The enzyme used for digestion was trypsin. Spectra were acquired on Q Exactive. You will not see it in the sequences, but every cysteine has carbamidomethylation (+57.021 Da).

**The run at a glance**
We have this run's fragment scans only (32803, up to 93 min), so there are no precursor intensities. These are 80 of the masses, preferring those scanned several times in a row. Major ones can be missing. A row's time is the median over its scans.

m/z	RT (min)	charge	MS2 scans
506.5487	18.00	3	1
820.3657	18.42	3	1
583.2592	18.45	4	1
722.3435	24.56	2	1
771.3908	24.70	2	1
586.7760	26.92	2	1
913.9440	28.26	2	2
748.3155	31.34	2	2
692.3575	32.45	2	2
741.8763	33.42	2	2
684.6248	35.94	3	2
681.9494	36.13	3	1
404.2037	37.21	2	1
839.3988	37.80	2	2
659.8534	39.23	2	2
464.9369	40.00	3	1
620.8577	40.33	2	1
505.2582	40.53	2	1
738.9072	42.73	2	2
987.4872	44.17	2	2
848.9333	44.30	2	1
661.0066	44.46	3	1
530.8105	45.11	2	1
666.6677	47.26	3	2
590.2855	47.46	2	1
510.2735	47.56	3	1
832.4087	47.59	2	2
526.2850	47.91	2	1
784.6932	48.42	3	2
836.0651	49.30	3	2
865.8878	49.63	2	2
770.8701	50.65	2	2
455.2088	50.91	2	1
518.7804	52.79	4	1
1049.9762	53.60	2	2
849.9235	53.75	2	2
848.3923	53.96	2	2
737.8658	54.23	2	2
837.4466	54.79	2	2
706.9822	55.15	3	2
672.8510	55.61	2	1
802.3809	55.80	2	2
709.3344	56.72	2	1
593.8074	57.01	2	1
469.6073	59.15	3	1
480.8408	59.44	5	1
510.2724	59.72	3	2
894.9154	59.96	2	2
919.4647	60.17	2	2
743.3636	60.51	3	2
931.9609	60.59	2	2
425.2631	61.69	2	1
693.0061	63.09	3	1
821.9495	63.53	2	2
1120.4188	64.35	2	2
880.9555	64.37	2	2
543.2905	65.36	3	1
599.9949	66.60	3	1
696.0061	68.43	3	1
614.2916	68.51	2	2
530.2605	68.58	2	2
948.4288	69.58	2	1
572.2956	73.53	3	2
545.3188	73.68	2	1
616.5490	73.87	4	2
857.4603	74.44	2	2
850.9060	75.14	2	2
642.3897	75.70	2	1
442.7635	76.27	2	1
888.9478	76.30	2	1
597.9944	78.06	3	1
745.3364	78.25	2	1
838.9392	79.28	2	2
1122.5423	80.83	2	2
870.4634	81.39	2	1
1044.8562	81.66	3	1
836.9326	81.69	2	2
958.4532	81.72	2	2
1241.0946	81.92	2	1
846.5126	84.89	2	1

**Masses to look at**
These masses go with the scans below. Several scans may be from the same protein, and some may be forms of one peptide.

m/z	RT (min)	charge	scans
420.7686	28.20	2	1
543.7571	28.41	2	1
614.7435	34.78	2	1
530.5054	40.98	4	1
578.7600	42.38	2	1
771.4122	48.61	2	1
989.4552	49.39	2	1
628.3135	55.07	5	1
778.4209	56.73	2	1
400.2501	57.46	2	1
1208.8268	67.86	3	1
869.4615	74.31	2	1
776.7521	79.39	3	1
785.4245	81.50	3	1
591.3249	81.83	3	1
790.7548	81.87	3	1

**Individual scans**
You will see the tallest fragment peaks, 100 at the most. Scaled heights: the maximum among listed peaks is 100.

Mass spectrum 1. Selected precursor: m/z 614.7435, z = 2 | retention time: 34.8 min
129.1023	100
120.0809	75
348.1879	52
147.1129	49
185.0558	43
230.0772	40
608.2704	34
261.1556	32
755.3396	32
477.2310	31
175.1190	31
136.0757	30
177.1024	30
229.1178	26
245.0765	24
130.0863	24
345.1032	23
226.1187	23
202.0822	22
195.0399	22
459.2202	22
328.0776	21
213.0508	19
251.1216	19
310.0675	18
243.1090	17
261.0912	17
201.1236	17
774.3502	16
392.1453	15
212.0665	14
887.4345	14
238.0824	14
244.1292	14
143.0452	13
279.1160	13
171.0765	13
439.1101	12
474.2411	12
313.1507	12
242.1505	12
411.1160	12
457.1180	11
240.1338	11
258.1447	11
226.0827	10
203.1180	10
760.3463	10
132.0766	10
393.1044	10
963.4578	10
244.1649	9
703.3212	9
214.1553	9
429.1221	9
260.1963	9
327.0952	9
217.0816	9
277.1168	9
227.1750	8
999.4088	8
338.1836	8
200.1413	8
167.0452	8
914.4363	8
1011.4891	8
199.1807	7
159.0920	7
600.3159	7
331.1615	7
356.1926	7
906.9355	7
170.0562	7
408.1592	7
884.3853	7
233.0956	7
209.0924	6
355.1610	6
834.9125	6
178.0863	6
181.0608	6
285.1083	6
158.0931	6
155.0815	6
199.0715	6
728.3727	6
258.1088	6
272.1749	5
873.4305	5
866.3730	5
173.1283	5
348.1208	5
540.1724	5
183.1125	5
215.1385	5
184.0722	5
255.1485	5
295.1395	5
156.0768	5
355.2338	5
What each peak is: y1 +K (147.1129) | y2 +N (261.1556) | y3 +S (348.1879) | y4 +E (477.2310) | y5 +M (608.2704) | y6 +F (755.3396) | y7 +E (884.3853) | y8 +D (999.4088) | b2 +DN (230.0772) | b3 +D (345.1032) | y1-H2O (129.1023) | y1-NH3 (130.0863) | y2-NH3 (244.1292) | y3-NH3 (331.1615) | y4-H2O (459.2202) | y7-H2O (866.3730) | b2-H2O (212.0665) | b2-NH3 (213.0508) | b3-H2O (327.0952) | b3-NH3 (328.0776) | b4-NH3 (457.1180) | a2 (202.0822) | MES internal (348.1208) | DEF internal (392.1453) | EFM internal (408.1592) | immonium F (120.0809)
Possible sequences:
  DNDEFMESNK (high, 99%)

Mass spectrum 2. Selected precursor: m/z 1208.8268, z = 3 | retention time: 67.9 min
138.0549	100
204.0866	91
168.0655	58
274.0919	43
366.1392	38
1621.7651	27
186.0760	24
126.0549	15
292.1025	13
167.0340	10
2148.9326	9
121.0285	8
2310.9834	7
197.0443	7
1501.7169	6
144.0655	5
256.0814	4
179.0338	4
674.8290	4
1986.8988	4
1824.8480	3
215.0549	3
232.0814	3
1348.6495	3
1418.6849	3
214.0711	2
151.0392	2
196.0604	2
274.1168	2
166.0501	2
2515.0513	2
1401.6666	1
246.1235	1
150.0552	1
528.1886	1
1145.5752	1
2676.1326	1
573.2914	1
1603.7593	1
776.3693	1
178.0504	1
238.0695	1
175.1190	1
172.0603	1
What each peak is: none
Possible sequences: unidentified

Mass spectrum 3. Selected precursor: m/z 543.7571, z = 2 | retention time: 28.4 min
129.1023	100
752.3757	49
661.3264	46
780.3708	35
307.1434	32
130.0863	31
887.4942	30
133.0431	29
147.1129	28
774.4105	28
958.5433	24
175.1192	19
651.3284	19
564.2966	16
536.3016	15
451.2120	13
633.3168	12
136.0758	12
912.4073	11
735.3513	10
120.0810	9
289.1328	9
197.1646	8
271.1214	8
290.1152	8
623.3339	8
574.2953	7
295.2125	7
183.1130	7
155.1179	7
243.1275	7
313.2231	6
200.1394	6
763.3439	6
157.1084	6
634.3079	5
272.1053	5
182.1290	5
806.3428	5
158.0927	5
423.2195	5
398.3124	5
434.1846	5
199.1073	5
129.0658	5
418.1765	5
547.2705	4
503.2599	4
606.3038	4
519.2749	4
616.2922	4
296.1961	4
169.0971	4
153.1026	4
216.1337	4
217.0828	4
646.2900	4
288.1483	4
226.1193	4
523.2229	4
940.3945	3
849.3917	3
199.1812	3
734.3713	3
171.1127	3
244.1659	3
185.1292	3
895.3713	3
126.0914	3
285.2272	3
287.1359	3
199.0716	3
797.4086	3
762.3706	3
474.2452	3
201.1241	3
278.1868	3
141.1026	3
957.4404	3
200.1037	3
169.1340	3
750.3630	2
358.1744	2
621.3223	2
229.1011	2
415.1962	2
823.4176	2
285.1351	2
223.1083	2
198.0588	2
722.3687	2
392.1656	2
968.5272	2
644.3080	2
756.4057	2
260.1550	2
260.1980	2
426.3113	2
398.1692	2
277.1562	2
What each peak is: y1 +K (147.1129) | y2 +C (307.1434) | y4 +SE (523.2229) | b2 +RM (288.1483) | b3 +Y (451.2120) | b4 +L (564.2966) | b5 +S (651.3284) | b6 +E (780.3708) | b7 +C (940.3945) | y1-H2O (129.1023) | y1-NH3 (130.0863) | y2-H2O (289.1328) | y2-NH3 (290.1152) | y3-H2O (418.1765) | b2-NH3 (271.1214) | b3-NH3 (434.1846) | b4-NH3 (547.2705) | b5-H2O (633.3168) | b5-NH3 (634.3079) | b6-NH3 (763.3439) | a2 (260.1550) | a3 (423.2195) | a4 (536.3016) | a5 (623.3339) | a6 (752.3757) | a7 (912.4073) | immonium C(cam) (133.0431) | immonium Y (136.0758)
Possible sequences:
  RMYLSECK (high, 99%)

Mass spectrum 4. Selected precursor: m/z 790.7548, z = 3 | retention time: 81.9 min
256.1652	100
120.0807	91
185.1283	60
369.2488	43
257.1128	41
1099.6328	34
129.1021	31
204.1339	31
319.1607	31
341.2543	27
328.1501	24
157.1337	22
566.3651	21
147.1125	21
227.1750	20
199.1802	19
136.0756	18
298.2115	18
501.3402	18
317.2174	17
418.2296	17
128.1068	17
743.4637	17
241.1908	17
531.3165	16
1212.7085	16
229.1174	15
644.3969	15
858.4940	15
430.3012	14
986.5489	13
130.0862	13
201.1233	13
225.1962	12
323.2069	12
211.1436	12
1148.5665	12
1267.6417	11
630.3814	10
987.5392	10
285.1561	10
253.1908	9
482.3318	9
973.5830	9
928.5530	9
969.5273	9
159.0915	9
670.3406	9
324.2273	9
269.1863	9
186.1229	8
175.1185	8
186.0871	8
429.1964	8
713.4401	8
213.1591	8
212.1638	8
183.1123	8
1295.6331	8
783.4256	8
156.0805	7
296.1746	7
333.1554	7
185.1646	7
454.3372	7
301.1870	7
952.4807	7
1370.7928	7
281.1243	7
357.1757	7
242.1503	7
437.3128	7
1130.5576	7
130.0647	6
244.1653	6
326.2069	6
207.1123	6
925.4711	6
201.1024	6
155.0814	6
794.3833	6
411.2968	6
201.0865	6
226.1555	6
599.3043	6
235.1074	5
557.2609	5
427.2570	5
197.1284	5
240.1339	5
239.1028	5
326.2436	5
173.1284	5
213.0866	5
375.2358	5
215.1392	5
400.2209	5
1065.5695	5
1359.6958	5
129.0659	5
What each peak is: y1 +K (147.1125) | y2 +G (204.1339) | y3 +D (319.1607) | y4 +V (418.2296) | y5 +L (531.3165) | y6 +L (644.3969) | y7 +V (743.4637) | y9 +GQ (928.5530) | b2 +(+42.01)-VD (257.1128) | b3 +A (328.1501) | b6 +YFR (794.3833) | b10 (1148.5665) | b11 +F (1295.6331) | y1-H2O (129.1021) | y1-NH3 (130.0862) | y2-H2O (186.1229) | y4-H2O (400.2209) | y4-NH3(2+) (201.1024) | y8-H2O(2+) (427.2570) | b2-H2O (239.1028) | b10-H2O (1130.5576) | a2 (229.1174) | a11 (1267.6417) | GQV internal (285.1561) | VLL internal (326.2436) | FGQ internal (333.1554) | immonium F (120.0807) | immonium Y (136.0756)
Possible sequences:
  (+42.01)-VDAYFRPGLSFFGQVLLVDGK (fairly high, 85%)

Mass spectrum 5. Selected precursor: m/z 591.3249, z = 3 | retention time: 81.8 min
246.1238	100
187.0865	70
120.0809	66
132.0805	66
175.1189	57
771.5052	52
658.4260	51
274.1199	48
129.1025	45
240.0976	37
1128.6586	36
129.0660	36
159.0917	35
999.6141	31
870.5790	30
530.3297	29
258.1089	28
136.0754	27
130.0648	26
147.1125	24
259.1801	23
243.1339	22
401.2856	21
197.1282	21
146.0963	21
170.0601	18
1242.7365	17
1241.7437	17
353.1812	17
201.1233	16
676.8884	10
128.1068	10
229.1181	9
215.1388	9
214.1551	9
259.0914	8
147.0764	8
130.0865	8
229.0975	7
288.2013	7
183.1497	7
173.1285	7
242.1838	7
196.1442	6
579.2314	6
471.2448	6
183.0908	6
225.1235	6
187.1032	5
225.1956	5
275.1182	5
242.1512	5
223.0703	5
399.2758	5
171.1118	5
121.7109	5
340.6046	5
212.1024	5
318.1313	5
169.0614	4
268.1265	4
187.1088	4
What each peak is: y1 +R (175.1189) | y2 +I (288.2013) | y3 +L (401.2856) | y4 +E (530.3297) | y5 +K (658.4260) | y6 +L (771.5052) | y7 +V (870.5790) | y8 +E (999.6141) | y9 +E (1128.6586) | y10 +L (1241.7437) | b2 +SW (274.1199) | y11-NH3(2+) (676.8884) | a2 (246.1238) | EV-CO internal (201.1233) | QL-CO internal (214.1551) | LE-CO internal (215.1388) | LE-H2O internal (225.1235) | EV internal (229.1181) | EQ-H2O internal (240.0976) | QL internal (242.1512) | LK internal (242.1838) | LE internal (243.1339) | EQ internal (258.1089) | EE internal (259.0914) | LEEV internal (471.2448) | immonium W (159.0917) | y10 M+1 (1242.7365)
Possible sequences:
  SWEQLEEVLKELIR (high, 98%)

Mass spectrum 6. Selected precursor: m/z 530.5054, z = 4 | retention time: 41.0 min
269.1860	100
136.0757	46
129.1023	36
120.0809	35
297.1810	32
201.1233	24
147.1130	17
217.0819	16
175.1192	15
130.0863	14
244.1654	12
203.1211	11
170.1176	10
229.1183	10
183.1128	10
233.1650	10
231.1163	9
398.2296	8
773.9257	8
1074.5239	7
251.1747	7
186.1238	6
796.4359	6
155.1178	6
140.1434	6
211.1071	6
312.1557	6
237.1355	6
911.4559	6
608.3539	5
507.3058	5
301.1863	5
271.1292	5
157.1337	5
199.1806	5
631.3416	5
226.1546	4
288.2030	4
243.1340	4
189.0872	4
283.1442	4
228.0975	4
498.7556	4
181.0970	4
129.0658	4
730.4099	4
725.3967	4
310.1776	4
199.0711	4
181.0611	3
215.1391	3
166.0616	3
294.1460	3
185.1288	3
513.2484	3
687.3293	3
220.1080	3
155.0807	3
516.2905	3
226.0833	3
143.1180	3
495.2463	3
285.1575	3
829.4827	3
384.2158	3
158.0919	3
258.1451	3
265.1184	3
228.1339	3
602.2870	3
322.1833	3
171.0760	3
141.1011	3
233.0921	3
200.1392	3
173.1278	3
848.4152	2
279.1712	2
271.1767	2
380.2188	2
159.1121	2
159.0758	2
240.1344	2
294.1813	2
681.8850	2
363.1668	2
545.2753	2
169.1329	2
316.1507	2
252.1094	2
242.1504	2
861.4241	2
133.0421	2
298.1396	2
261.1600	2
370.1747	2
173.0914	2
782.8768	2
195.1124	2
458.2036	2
What each peak is: y1 +R (175.1192) | y2 +F (322.1833) | y4 +GK (507.3058) | y5 +T (608.3539) | y6(3+) +T (237.1355) | y7 +S (796.4359) | y8 +D (911.4559) | y9 +Y (1074.5239) | b2 +IF (261.1600) | y1-NH3 (158.0919) | a2 (233.1650) | immonium F (120.0809) | immonium Y (136.0757)
Possible sequences:
  IFYNQQNHYDSTTGKFR (high, 99%)

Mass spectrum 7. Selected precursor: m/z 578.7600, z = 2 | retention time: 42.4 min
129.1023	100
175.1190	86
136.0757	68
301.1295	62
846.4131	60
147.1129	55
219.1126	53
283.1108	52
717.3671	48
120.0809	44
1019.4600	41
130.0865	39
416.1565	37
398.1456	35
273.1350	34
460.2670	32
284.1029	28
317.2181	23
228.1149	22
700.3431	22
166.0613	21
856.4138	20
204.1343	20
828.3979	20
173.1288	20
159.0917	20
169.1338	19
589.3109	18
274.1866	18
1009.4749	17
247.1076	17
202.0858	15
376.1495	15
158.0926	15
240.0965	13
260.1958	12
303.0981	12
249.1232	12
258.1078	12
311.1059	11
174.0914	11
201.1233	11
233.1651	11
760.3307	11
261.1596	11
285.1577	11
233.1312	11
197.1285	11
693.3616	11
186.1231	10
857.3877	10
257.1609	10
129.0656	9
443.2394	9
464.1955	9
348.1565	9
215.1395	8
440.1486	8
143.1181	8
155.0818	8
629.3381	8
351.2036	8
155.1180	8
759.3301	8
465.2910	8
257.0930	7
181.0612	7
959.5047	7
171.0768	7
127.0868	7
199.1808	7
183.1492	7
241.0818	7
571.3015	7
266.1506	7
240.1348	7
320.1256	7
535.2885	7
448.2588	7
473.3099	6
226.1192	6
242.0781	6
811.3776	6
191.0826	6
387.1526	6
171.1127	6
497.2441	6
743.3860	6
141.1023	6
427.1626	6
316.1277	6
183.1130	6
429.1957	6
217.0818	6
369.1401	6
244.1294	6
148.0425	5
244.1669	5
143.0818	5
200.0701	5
What each peak is: y1 +R (175.1190) | y2 +V (274.1866) | y3 +W (460.2670) | y4 +E (589.3109) | y5 +Q (717.3671) | y6 +E (846.4131) | y7 +Y (1009.4749) | b2 +M(+15.99)Y (311.1059) | b3 +E (440.1486) | y1-NH3 (158.0926) | y2-NH3 (257.1609) | y3-NH3 (443.2394) | y4-H2O (571.3015) | y5-NH3 (700.3431) | y6-H2O (828.3979) | b2-CH4SO (247.1076) | b3-CH4SO (376.1495) | a2 (283.1108) | EQE-H2O internal (369.1401) | EQE internal (387.1526) | immonium Y (136.0757) | immonium W (159.0917)
Possible sequences:
  M(+15.99)YEQEWVR (high, 99%)

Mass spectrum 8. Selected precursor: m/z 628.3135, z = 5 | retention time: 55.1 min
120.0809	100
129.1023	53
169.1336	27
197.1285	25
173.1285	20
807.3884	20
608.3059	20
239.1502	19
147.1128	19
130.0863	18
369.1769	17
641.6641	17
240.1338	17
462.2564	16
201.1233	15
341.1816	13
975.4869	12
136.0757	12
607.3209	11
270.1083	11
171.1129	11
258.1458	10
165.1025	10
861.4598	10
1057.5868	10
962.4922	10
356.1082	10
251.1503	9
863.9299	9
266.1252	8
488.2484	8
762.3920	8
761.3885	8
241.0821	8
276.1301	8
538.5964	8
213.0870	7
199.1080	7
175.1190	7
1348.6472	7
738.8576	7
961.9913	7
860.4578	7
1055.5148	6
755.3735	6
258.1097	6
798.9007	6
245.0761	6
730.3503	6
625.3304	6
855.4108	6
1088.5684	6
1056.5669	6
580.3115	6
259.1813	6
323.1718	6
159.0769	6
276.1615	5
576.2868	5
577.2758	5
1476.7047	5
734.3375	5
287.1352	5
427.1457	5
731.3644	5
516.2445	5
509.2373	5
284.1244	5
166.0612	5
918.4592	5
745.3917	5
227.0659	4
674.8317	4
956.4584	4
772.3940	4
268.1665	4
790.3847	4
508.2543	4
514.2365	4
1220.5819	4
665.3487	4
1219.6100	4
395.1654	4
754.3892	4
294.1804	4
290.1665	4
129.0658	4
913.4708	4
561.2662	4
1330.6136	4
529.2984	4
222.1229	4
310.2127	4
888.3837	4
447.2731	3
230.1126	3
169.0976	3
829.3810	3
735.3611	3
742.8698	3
What each peak is: y1 +K (147.1128) | y4 +SVE (462.2564) | y5 +N(+0.98) (577.2758) | y8 +GQR (918.4592) | y9 +G (975.4869) | y9(2+) (488.2484) | y10 +I (1088.5684) | y11 +M (1219.6100) | y12 +E (1348.6472) | y12(2+) (674.8317) | y13 +Q (1476.7047) | y13(2+) (738.8576) | y14(2+) +H (807.3884) | y14(3+) (538.5964) | y15(2+) +I (863.9299) | y15(3+) (576.2868) | y16(2+) +V (913.4708) | y17(2+) +P (961.9913) | y17(3+) (641.6641) | y18(3+) +A (665.3487) | b6 (625.3304) | b7 +F (772.3940) | y1-H2O (129.1023) | y1-NH3 (130.0863) | y2-H2O (258.1458) | y13-NH3(2+) (730.3503) | y15-NH3(2+) (855.4108) | b2-H2O (239.1502) | b2-NH3 (240.1338) | b2-H2O(2+) (120.0809) | b3-NH3(2+) (169.0976) | b5-H2O (508.2543) | b5-NH3 (509.2373) | b6-H2O (607.3209) | b6-NH3 (608.3059) | b7-H2O (754.3892) | b7-NH3 (755.3735) | PV-CO internal (169.1336) | IG internal (171.1129) | PV internal (197.1285) | PD internal (213.0870) | ED-H2O internal (227.0659) | QE-CO internal (230.1126) | ED internal (245.0761) | IH internal (251.1503) | QE internal (258.1097) | HQ internal (266.1252) | APV internal (268.1665) | PDG internal (270.1083) | DAP internal (284.1244) | PVI internal (310.2127) | KPD internal (341.1816) | PDGV internal (369.1769) | HQE internal (395.1654) | PVIH internal (447.2731) | PDGVF internal (516.2445) | y17(2+) M+1 (962.4922)
Possible sequences:
  QKPDGVFQEDAPVIHQEMIGGQRN(+0.98)SVEK (fairly high, 90%)

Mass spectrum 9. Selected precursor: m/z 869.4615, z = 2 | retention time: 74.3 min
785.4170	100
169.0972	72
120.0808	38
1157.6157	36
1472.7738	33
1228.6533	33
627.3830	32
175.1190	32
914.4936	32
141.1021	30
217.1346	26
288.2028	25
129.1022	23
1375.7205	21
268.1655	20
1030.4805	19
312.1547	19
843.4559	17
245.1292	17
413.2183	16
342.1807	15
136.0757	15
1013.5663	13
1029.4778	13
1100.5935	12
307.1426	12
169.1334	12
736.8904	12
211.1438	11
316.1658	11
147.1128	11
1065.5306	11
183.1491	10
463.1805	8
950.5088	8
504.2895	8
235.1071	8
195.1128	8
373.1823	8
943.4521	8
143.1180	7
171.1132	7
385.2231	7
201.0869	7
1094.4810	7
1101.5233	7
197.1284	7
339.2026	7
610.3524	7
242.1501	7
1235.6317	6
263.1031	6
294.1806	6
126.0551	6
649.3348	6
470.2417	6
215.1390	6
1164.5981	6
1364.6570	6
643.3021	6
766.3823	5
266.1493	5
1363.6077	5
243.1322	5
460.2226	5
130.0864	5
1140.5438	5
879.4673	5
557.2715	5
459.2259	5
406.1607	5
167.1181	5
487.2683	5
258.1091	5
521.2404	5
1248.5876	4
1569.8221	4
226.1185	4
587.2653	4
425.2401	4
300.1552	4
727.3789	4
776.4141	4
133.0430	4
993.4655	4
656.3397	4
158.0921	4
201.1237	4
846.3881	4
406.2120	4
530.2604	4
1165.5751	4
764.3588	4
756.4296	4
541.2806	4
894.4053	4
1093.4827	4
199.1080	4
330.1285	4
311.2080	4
What each peak is: y1 +R (175.1190) | y2 +L (288.2028) | y5 +PLE (627.3830) | y6 +E (756.4296) | y7 +S (843.4559) | y8 +A (914.4936) | y9 +V (1013.5663) | y10 +S (1100.5935) | y11 +G (1157.6157) | y12 +A (1228.6533) | y13 +F (1375.7205) | y14 +P (1472.7738) | y14(2+) (736.8904) | y15 +P (1569.8221) | y15(2+) (785.4170) | b2 +PA (169.0972) | b3 +P (266.1493) | y1-NH3 (158.0921) | y5-NH3 (610.3524) | y15-H2O(2+) (776.4141) | a2 (141.1021) | VA-CO internal (143.1180) | PP-CO internal (167.1181) | VA internal (171.1132) | PL-CO internal (183.1491) | PP internal (195.1128) | PL internal (211.1438) | LE-CO internal (215.1390) | PF-CO internal (217.1346) | LE internal (243.1322) | PF internal (245.1292) | PFA internal (316.1658) | PPF internal (342.1807) | APPF internal (413.2183) | PFAGS internal (460.2226) | PPFAG internal (470.2417) | PPFAGS internal (557.2715) | immonium F (120.0808)
Possible sequences:
  PAPPFAGSVASEPLELR (high, 99%)

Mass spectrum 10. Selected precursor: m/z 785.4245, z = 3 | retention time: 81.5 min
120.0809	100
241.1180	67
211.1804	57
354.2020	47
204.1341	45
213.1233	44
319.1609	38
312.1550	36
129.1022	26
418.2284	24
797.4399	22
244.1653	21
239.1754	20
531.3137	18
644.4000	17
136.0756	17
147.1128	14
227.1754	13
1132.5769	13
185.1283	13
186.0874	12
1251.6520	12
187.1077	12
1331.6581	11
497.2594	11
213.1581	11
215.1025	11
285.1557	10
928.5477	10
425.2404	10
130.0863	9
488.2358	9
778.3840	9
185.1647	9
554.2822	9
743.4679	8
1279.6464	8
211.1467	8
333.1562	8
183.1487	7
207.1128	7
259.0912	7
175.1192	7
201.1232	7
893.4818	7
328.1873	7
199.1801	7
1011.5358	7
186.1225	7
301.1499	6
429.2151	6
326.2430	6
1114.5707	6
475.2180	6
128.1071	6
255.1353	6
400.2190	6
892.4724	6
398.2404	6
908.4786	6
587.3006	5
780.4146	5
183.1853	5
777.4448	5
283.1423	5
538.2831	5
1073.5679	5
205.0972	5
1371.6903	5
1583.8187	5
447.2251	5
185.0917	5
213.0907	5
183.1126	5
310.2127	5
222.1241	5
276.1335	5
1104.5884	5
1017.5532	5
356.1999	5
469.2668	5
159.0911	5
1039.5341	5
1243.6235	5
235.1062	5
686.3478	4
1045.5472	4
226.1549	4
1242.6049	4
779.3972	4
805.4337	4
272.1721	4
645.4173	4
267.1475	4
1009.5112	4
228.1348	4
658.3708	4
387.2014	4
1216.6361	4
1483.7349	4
Against scan 4, the neutral mass is about 15.99 Da lighter. The peaks in common include that scan's y1, y2, y3, y4, y5, y6, y7 and y9. Shifted by that mass: that scan's b2 to 241.1180, b3 to 312.1550, b6 to 778.3840, b10 to 1132.5769, b11 to 1279.6464.
What each peak is: y1 +K (147.1128) | y2 +G (204.1341) | y3 +D (319.1609) | y4 +V (418.2284) | y5 +L (531.3137) | y6 +L (644.4000) | y7 +V (743.4679) | y9 +GQ (928.5477) | b2 +(+26.02)-VD (241.1180) | b3 +A (312.1550) | b4 +Y (475.2180) | b6 +FR (778.3840) | b9 +PGL (1045.5472) | b10 +S (1132.5769) | b11 +F (1279.6464) | b13 +FG (1483.7349) | y1-H2O (129.1022) | y1-NH3 (130.0863) | y2-H2O (186.1225) | y2-NH3 (187.1077) | y3-H2O (301.1499) | y4-H2O (400.2190) | b7-H2O(2+) (429.2151) | b10-H2O (1114.5707) | a2 (213.1233) | a4 (447.2251) | a9 (1017.5532) | a10 (1104.5884) | a11 (1251.6520) | LS-H2O internal (183.1126) | VL-CO internal (185.1647) | GQ internal (186.0874) | LL-CO internal (199.1801) | LS internal (201.1232) | FG internal (205.0972) | AY-CO internal (207.1128) | VL internal (213.1581) | VD internal (215.1025) | LL internal (227.1754) | QV internal (228.1348) | AY internal (235.1062) | GQV internal (285.1557) | VLL internal (326.2430) | LVD internal (328.1873) | FGQ internal (333.1562) | GQVL internal (398.2404) | immonium F (120.0809) | immonium Y (136.0756)
Possible sequences:
  (+26.02)-VDAYFRPGLSFFGQVLLVDGK (fairly high, 85%)

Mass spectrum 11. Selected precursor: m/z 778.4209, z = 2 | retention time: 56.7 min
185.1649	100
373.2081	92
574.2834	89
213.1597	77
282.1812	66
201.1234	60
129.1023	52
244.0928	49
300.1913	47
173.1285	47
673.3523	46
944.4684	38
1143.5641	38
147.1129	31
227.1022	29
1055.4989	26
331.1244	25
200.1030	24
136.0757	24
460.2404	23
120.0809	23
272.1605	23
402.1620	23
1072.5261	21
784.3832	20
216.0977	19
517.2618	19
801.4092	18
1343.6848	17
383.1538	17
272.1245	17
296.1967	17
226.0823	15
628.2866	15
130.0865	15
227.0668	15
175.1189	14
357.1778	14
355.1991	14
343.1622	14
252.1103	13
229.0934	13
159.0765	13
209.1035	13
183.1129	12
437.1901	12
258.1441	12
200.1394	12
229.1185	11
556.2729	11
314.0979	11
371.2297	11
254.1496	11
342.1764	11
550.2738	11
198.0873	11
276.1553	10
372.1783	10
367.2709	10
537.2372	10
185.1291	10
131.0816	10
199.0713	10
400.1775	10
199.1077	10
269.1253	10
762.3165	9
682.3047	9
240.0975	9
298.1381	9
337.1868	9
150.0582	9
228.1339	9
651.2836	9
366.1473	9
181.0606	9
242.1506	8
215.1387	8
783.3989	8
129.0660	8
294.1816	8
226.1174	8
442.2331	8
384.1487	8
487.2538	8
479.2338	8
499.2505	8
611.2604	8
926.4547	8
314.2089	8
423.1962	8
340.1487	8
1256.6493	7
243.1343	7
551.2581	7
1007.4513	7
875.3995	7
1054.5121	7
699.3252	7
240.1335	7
What each peak is: y1 +K (147.1129) | y2 +E (276.1553) | y3 +P (373.2081) | y4 +S (460.2404) | y5 +G (517.2618) | y6 +G (574.2834) | y7 +V (673.3523) | y8 +Q (801.4092) | y9 +E(+14.02) (944.4684) | y10 +Q (1072.5261) | y11 +A (1143.5641) | y12 +L (1256.6493) | y13 +S (1343.6848) | b2 +VL (213.1597) | b3 +S (300.1913) | y1-H2O (129.1023) | y1-NH3 (130.0865) | y2-H2O (258.1441) | y3-H2O (355.1991) | y4-H2O (442.2331) | y5-H2O (499.2505) | y6-H2O (556.2729) | y8-H2O (783.3989) | y8-NH3 (784.3832) | y9-H2O (926.4547) | y10-H2O (1054.5121) | y10-NH3 (1055.4989) | b3-H2O (282.1812) | a2 (185.1649) | LS-CO internal (173.1285) | LS-H2O internal (183.1129) | LA internal (185.1291) | PE-CO internal (199.1077) | AQ internal (200.1030) | QV-CO internal (200.1394) | LS internal (201.1234) | PE internal (227.1022) | QV internal (228.1339) | SLA-H2O internal (254.1496) | QE(+14.02) internal (272.1245) | SLA internal (272.1605) | LSL-H2O internal (296.1967) | LSL internal (314.2089) | QVGG internal (342.1764) | AQE(+14.02) internal (343.1622)
Possible sequences:
  VLSLAQE(+14.02)QVGGSPEK (fairly high, 90%)

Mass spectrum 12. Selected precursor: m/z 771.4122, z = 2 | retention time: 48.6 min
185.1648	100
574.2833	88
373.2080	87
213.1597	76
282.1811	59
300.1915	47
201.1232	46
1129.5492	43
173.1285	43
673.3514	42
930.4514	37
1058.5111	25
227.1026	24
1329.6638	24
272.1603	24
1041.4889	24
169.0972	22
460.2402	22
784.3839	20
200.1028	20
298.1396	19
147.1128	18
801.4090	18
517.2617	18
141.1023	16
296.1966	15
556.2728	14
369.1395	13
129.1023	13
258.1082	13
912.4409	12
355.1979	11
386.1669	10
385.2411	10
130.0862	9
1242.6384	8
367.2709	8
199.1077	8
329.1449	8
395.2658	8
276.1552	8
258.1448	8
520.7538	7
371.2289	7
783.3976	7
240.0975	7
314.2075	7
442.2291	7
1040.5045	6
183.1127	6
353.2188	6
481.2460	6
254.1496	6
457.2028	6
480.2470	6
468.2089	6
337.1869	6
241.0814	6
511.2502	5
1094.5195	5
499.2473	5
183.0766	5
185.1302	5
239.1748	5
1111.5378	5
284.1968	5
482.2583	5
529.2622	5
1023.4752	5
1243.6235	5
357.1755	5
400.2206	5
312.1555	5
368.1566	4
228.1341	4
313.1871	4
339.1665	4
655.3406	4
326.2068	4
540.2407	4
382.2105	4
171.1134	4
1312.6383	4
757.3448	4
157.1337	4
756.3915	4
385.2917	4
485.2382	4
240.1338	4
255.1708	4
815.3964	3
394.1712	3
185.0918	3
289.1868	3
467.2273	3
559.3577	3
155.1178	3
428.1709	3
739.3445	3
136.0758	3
Relative to scan 11, this peptide measures about 14.02 Da lighter. Shared peaks include scan 11's y1, y2, y3, y4, y5, y6, y7 and y8. Shifted by that mass: that scan's y9 to 930.4514, y10 to 1058.5111, y11 to 1129.5492, y12 to 1242.6384, y13 to 1329.6638.
What each peak is: y1 +K (147.1128) | y2 +E (276.1552) | y3 +P (373.2080) | y4 +S (460.2402) | y5 +G (517.2617) | y6 +G (574.2833) | y7 +V (673.3514) | y8 +Q (801.4090) | y9 +E (930.4514) | y10 +Q (1058.5111) | y11 +A (1129.5492) | y12 +L (1242.6384) | y13 +S (1329.6638) | b2 +VL (213.1597) | b3 +S (300.1915) | y1-H2O (129.1023) | y1-NH3 (130.0862) | y2-H2O (258.1448) | y3-H2O (355.1979) | y4-H2O (442.2291) | y5-H2O (499.2473) | y6-H2O (556.2728) | y7-H2O (655.3406) | y8-H2O (783.3976) | y8-NH3 (784.3839) | y9-H2O (912.4409) | y10-H2O (1040.5045) | y10-NH3 (1041.4889) | y10-H2O(2+) (520.7538) | y11-H2O (1111.5378) | y13-NH3 (1312.6383) | b3-H2O (282.1811) | b4-H2O (395.2658) | a2 (185.1648) | LA-CO internal (157.1337) | LS-CO internal (173.1285) | LS-H2O internal (183.1127) | SP internal (185.0918) | LA internal (185.1302) | PE-CO internal (199.1077) | AQ internal (200.1028) | LS internal (201.1232) | PE internal (227.1026) | QV internal (228.1341) | QE-H2O internal (240.0975) | SLA-H2O internal (254.1496) | QE internal (258.1082) | SLA internal (272.1603) | LSL-H2O internal (296.1966) | LAQ internal (313.1871) | LSL internal (314.2075) | AQE internal (329.1449) | EQV-H2O internal (339.1665) | EQV internal (357.1755) | QEQ-H2O internal (368.1566) | QEQ internal (386.1669) | SLAQ internal (400.2206) | AQEQ internal (457.2028) | QEQV internal (485.2382)
Possible sequences:
  VLSLAQEQVGGSPEK (high, 99%)

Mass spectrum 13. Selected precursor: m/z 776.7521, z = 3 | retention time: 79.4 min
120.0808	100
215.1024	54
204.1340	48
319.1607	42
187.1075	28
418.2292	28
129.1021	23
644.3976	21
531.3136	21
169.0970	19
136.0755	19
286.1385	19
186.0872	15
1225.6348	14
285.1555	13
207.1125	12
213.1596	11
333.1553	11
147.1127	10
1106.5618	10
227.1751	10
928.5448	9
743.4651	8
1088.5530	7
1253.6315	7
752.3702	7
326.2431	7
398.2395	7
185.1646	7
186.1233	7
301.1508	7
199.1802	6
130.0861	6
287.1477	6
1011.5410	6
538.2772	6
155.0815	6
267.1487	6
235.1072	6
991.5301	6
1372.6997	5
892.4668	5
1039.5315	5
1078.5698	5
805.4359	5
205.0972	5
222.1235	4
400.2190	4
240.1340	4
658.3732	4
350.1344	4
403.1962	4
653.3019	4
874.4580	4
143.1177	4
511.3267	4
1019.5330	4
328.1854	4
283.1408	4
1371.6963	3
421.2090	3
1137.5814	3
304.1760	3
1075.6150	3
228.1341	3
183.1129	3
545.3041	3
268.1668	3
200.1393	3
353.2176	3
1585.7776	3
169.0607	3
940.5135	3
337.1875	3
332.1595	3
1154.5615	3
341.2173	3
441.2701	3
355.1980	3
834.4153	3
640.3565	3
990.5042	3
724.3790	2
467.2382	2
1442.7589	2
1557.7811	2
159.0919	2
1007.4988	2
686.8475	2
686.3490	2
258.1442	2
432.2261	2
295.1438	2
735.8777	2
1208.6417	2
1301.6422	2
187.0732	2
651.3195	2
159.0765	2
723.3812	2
Against scan 10, the neutral mass is about 26.02 Da lighter. Shared peaks include scan 10's y1, y2, y3, y4, y5, y6, y7 and y9. Moved by the same mass: scan 10's b2 to 215.1024, b3 to 286.1385, b6 to 752.3702, b9 to 1019.5330, b10 to 1106.5618.
What each peak is: y1 +K (147.1127) | y2 +G (204.1340) | y3 +D (319.1607) | y4 +V (418.2292) | y5 +L (531.3136) | y6 +L (644.3976) | y7 +V (743.4651) | y9 +GQ (928.5448) | y10 +F (1075.6150) | b2 +VD (215.1024) | b3 +A (286.1385) | b6 +YFR (752.3702) | b9 +PGL (1019.5330) | b10 +S (1106.5618) | b11 +F (1253.6315) | b14 +FGQ (1585.7776) | y1-H2O (129.1021) | y1-NH3 (130.0861) | y2-H2O (186.1233) | y3-H2O (301.1508) | y4-H2O (400.2190) | b10-H2O (1088.5530) | b15-NH3(2+) (834.4153) | a2 (187.1075) | a3 (258.1442) | a6 (724.3790) | a9 (991.5301) | a10 (1078.5698) | a11 (1225.6348) | a14 (1557.7811) | PG internal (155.0815) | DA-CO internal (159.0765) | VL-CO internal (185.1646) | GQ internal (186.0872) | DA internal (187.0732) | LL-CO internal (199.1802) | QV-CO internal (200.1393) | FG internal (205.0972) | AY-CO internal (207.1125) | VL internal (213.1596) | LL internal (227.1751) | QV internal (228.1341) | AY internal (235.1072) | FF-CO internal (267.1487) | PGL internal (268.1668) | GQV internal (285.1555) | FF internal (295.1438) | FR internal (304.1760) | VLL internal (326.2431) | LVD internal (328.1854) | FGQ internal (333.1553) | QVL internal (341.2173) | DAY internal (350.1344) | PGLS internal (355.1980) | GQVL internal (398.2395) | FGQV internal (432.2261) | LLVD internal (441.2701) | YFR internal (467.2382) | AYFR internal (538.2772) | immonium F (120.0808) | immonium Y (136.0755)
Possible sequences:
  VDAYFRPGLSFFGQVLLVDGK (high, 99%)

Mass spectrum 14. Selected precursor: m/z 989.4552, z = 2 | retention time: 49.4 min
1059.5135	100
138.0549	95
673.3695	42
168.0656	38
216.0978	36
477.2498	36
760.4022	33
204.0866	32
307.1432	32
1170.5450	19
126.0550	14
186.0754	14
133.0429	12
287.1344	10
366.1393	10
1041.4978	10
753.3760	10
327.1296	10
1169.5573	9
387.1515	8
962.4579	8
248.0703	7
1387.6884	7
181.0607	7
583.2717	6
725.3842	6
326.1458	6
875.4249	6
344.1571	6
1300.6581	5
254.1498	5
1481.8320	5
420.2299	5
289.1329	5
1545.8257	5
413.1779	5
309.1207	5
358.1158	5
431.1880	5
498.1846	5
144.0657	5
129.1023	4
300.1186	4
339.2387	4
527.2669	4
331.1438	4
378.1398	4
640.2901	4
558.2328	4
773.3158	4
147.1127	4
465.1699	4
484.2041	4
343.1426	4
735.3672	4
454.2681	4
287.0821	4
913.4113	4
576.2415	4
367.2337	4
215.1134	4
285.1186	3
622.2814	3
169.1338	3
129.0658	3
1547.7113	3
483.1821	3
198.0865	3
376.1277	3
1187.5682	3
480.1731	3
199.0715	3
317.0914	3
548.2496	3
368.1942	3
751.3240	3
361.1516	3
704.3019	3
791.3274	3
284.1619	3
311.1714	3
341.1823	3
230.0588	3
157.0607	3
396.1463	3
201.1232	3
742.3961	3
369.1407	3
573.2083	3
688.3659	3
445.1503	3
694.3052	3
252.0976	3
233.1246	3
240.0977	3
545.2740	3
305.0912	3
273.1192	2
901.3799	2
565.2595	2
What each peak is: y1 +K (147.1127) | y2 +C (307.1432) | y3 +L (420.2299) | y4 +G (477.2498) | y6 +PV (673.3695) | y7 +S (760.4022) | y8 +D (875.4249) | y9 +S (962.4579) | y10 +P (1059.5135) | y11 +Q (1187.5682) | y12 +L (1300.6581) | y13 +S (1387.6884) | y14 +C (1547.7113) | b2 +SQ (216.0978) | b3 +A (287.1344) | b4 +G (344.1571) | b5 +S (431.1880) | b8 +CSL (791.3274) | y1-H2O (129.1023) | y2-H2O (289.1329) | y7-H2O (742.3961) | y10-H2O (1041.4978) | y11-H2O (1169.5573) | y11-NH3 (1170.5450) | b2-H2O (198.0865) | b2-NH3 (199.0715) | b4-H2O (326.1458) | b4-NH3 (327.1296) | b5-H2O (413.1779) | b6-H2O (573.2083) | b8-H2O (773.3158) | b9-H2O (901.3799) | AG internal (129.0658) | SL internal (201.1232) | SC-H2O internal (230.0588) | SC internal (248.0703) | PVG internal (254.1498) | SPV internal (284.1619) | GSC-H2O internal (287.0821) | PSD internal (300.1186) | GSC internal (305.0912) | GLC internal (331.1438) | SPVG internal (341.1823) | CSL-H2O internal (343.1426) | CSL internal (361.1516) | PVGL internal (367.2337) | AGSC internal (376.1277) | PSDS internal (387.1515) | PSDSP internal (484.2041) | PVGLC internal (527.2669) | PSDSPV internal (583.2717) | immonium C(cam) (133.0429)
Possible sequences:
  SQAGSCSLQPSDSPVGLCK (high, 99%)

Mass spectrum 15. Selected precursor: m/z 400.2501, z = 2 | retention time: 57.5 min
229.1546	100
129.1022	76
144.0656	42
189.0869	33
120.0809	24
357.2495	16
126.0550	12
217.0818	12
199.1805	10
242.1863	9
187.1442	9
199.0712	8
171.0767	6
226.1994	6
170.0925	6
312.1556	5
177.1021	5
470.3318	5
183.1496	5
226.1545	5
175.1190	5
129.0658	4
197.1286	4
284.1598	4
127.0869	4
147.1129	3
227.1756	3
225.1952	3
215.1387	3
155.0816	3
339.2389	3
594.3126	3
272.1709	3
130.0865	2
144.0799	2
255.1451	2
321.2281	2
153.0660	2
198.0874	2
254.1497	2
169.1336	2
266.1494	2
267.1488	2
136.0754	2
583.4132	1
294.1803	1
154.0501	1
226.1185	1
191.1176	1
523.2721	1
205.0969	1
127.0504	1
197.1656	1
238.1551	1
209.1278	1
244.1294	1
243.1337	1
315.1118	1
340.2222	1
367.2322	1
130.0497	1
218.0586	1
What each peak is: y1 +K (147.1129) | y3 +PI (357.2495) | y4 +L (470.3318) | b2 +IE (243.1337) | y1-H2O (129.1022) | y1-NH3 (130.0865) | y2-H2O (242.1863) | y3-H2O (339.2389) | y3-NH3 (340.2222) | b3-H2O (312.1556) | a2 (215.1387)
Possible sequences:
  IESLPIK (very low, 30%)

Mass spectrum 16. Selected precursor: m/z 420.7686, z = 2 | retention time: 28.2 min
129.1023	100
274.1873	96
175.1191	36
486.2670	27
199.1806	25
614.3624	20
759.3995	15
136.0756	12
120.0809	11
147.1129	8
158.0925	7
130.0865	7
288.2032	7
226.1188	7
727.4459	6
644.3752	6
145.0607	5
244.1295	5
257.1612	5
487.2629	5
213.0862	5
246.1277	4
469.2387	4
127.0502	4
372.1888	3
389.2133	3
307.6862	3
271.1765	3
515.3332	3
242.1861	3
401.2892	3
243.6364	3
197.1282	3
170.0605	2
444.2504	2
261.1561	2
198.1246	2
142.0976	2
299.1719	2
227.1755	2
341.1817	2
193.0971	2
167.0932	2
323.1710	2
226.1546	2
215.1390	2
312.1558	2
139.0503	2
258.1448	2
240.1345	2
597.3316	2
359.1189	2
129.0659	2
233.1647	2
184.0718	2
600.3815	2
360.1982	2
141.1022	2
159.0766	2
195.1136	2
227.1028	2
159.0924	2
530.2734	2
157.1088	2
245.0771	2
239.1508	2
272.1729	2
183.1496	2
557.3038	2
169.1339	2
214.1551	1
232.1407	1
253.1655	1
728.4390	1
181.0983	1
What each peak is: y1 +R (175.1191) | y2 +V (274.1873) | y3 +D (389.2133) | y4 +P (486.2670) | y4(2+) (243.6364) | y5 +K (614.3624) | y5(2+) (307.6862) | y6 +I (727.4459) | b2 +II (227.1755) | y1-H2O (157.1088) | y1-NH3 (158.0925) | y2-NH3 (257.1612) | y3-NH3 (372.1888) | y4-NH3 (469.2387) | y5-NH3 (597.3316) | y5-NH3(2+) (299.1719) | a2 (199.1806) | PD internal (213.0862) | KP internal (226.1546) | IK internal (242.1861) | PDV internal (312.1558) | KPD internal (341.1817)
Possible sequences:
  IIKPDVR (fairly high, 95%)

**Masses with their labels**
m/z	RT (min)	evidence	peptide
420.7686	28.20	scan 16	IIKPDVR
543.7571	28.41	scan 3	RMYLSECK
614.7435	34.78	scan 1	DNDEFMESNK
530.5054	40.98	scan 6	IFYNQQNHYDSTTGKFR
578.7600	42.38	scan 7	M(+15.99)YEQEWVR
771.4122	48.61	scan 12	VLSLAQEQVGGSPEK
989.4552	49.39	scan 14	SQAGSCSLQPSDSPVGLCK
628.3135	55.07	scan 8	QKPDGVFQEDAPVIHQEMIGGQRN(+0.98)SVEK
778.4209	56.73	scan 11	VLSLAQE(+14.02)QVGGSPEK
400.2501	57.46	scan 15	IESLPIK (only a guess)
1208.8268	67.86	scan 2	unknown
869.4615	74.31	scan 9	PAPPFAGSVASEPLELR
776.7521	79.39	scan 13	VDAYFRPGLSFFGQVLLVDGK
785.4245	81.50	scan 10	(+26.02)-VDAYFRPGLSFFGQVLLVDGK
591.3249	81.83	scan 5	SWEQLEEVLKELIR
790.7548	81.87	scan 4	(+42.01)-VDAYFRPGLSFFGQVLLVDGK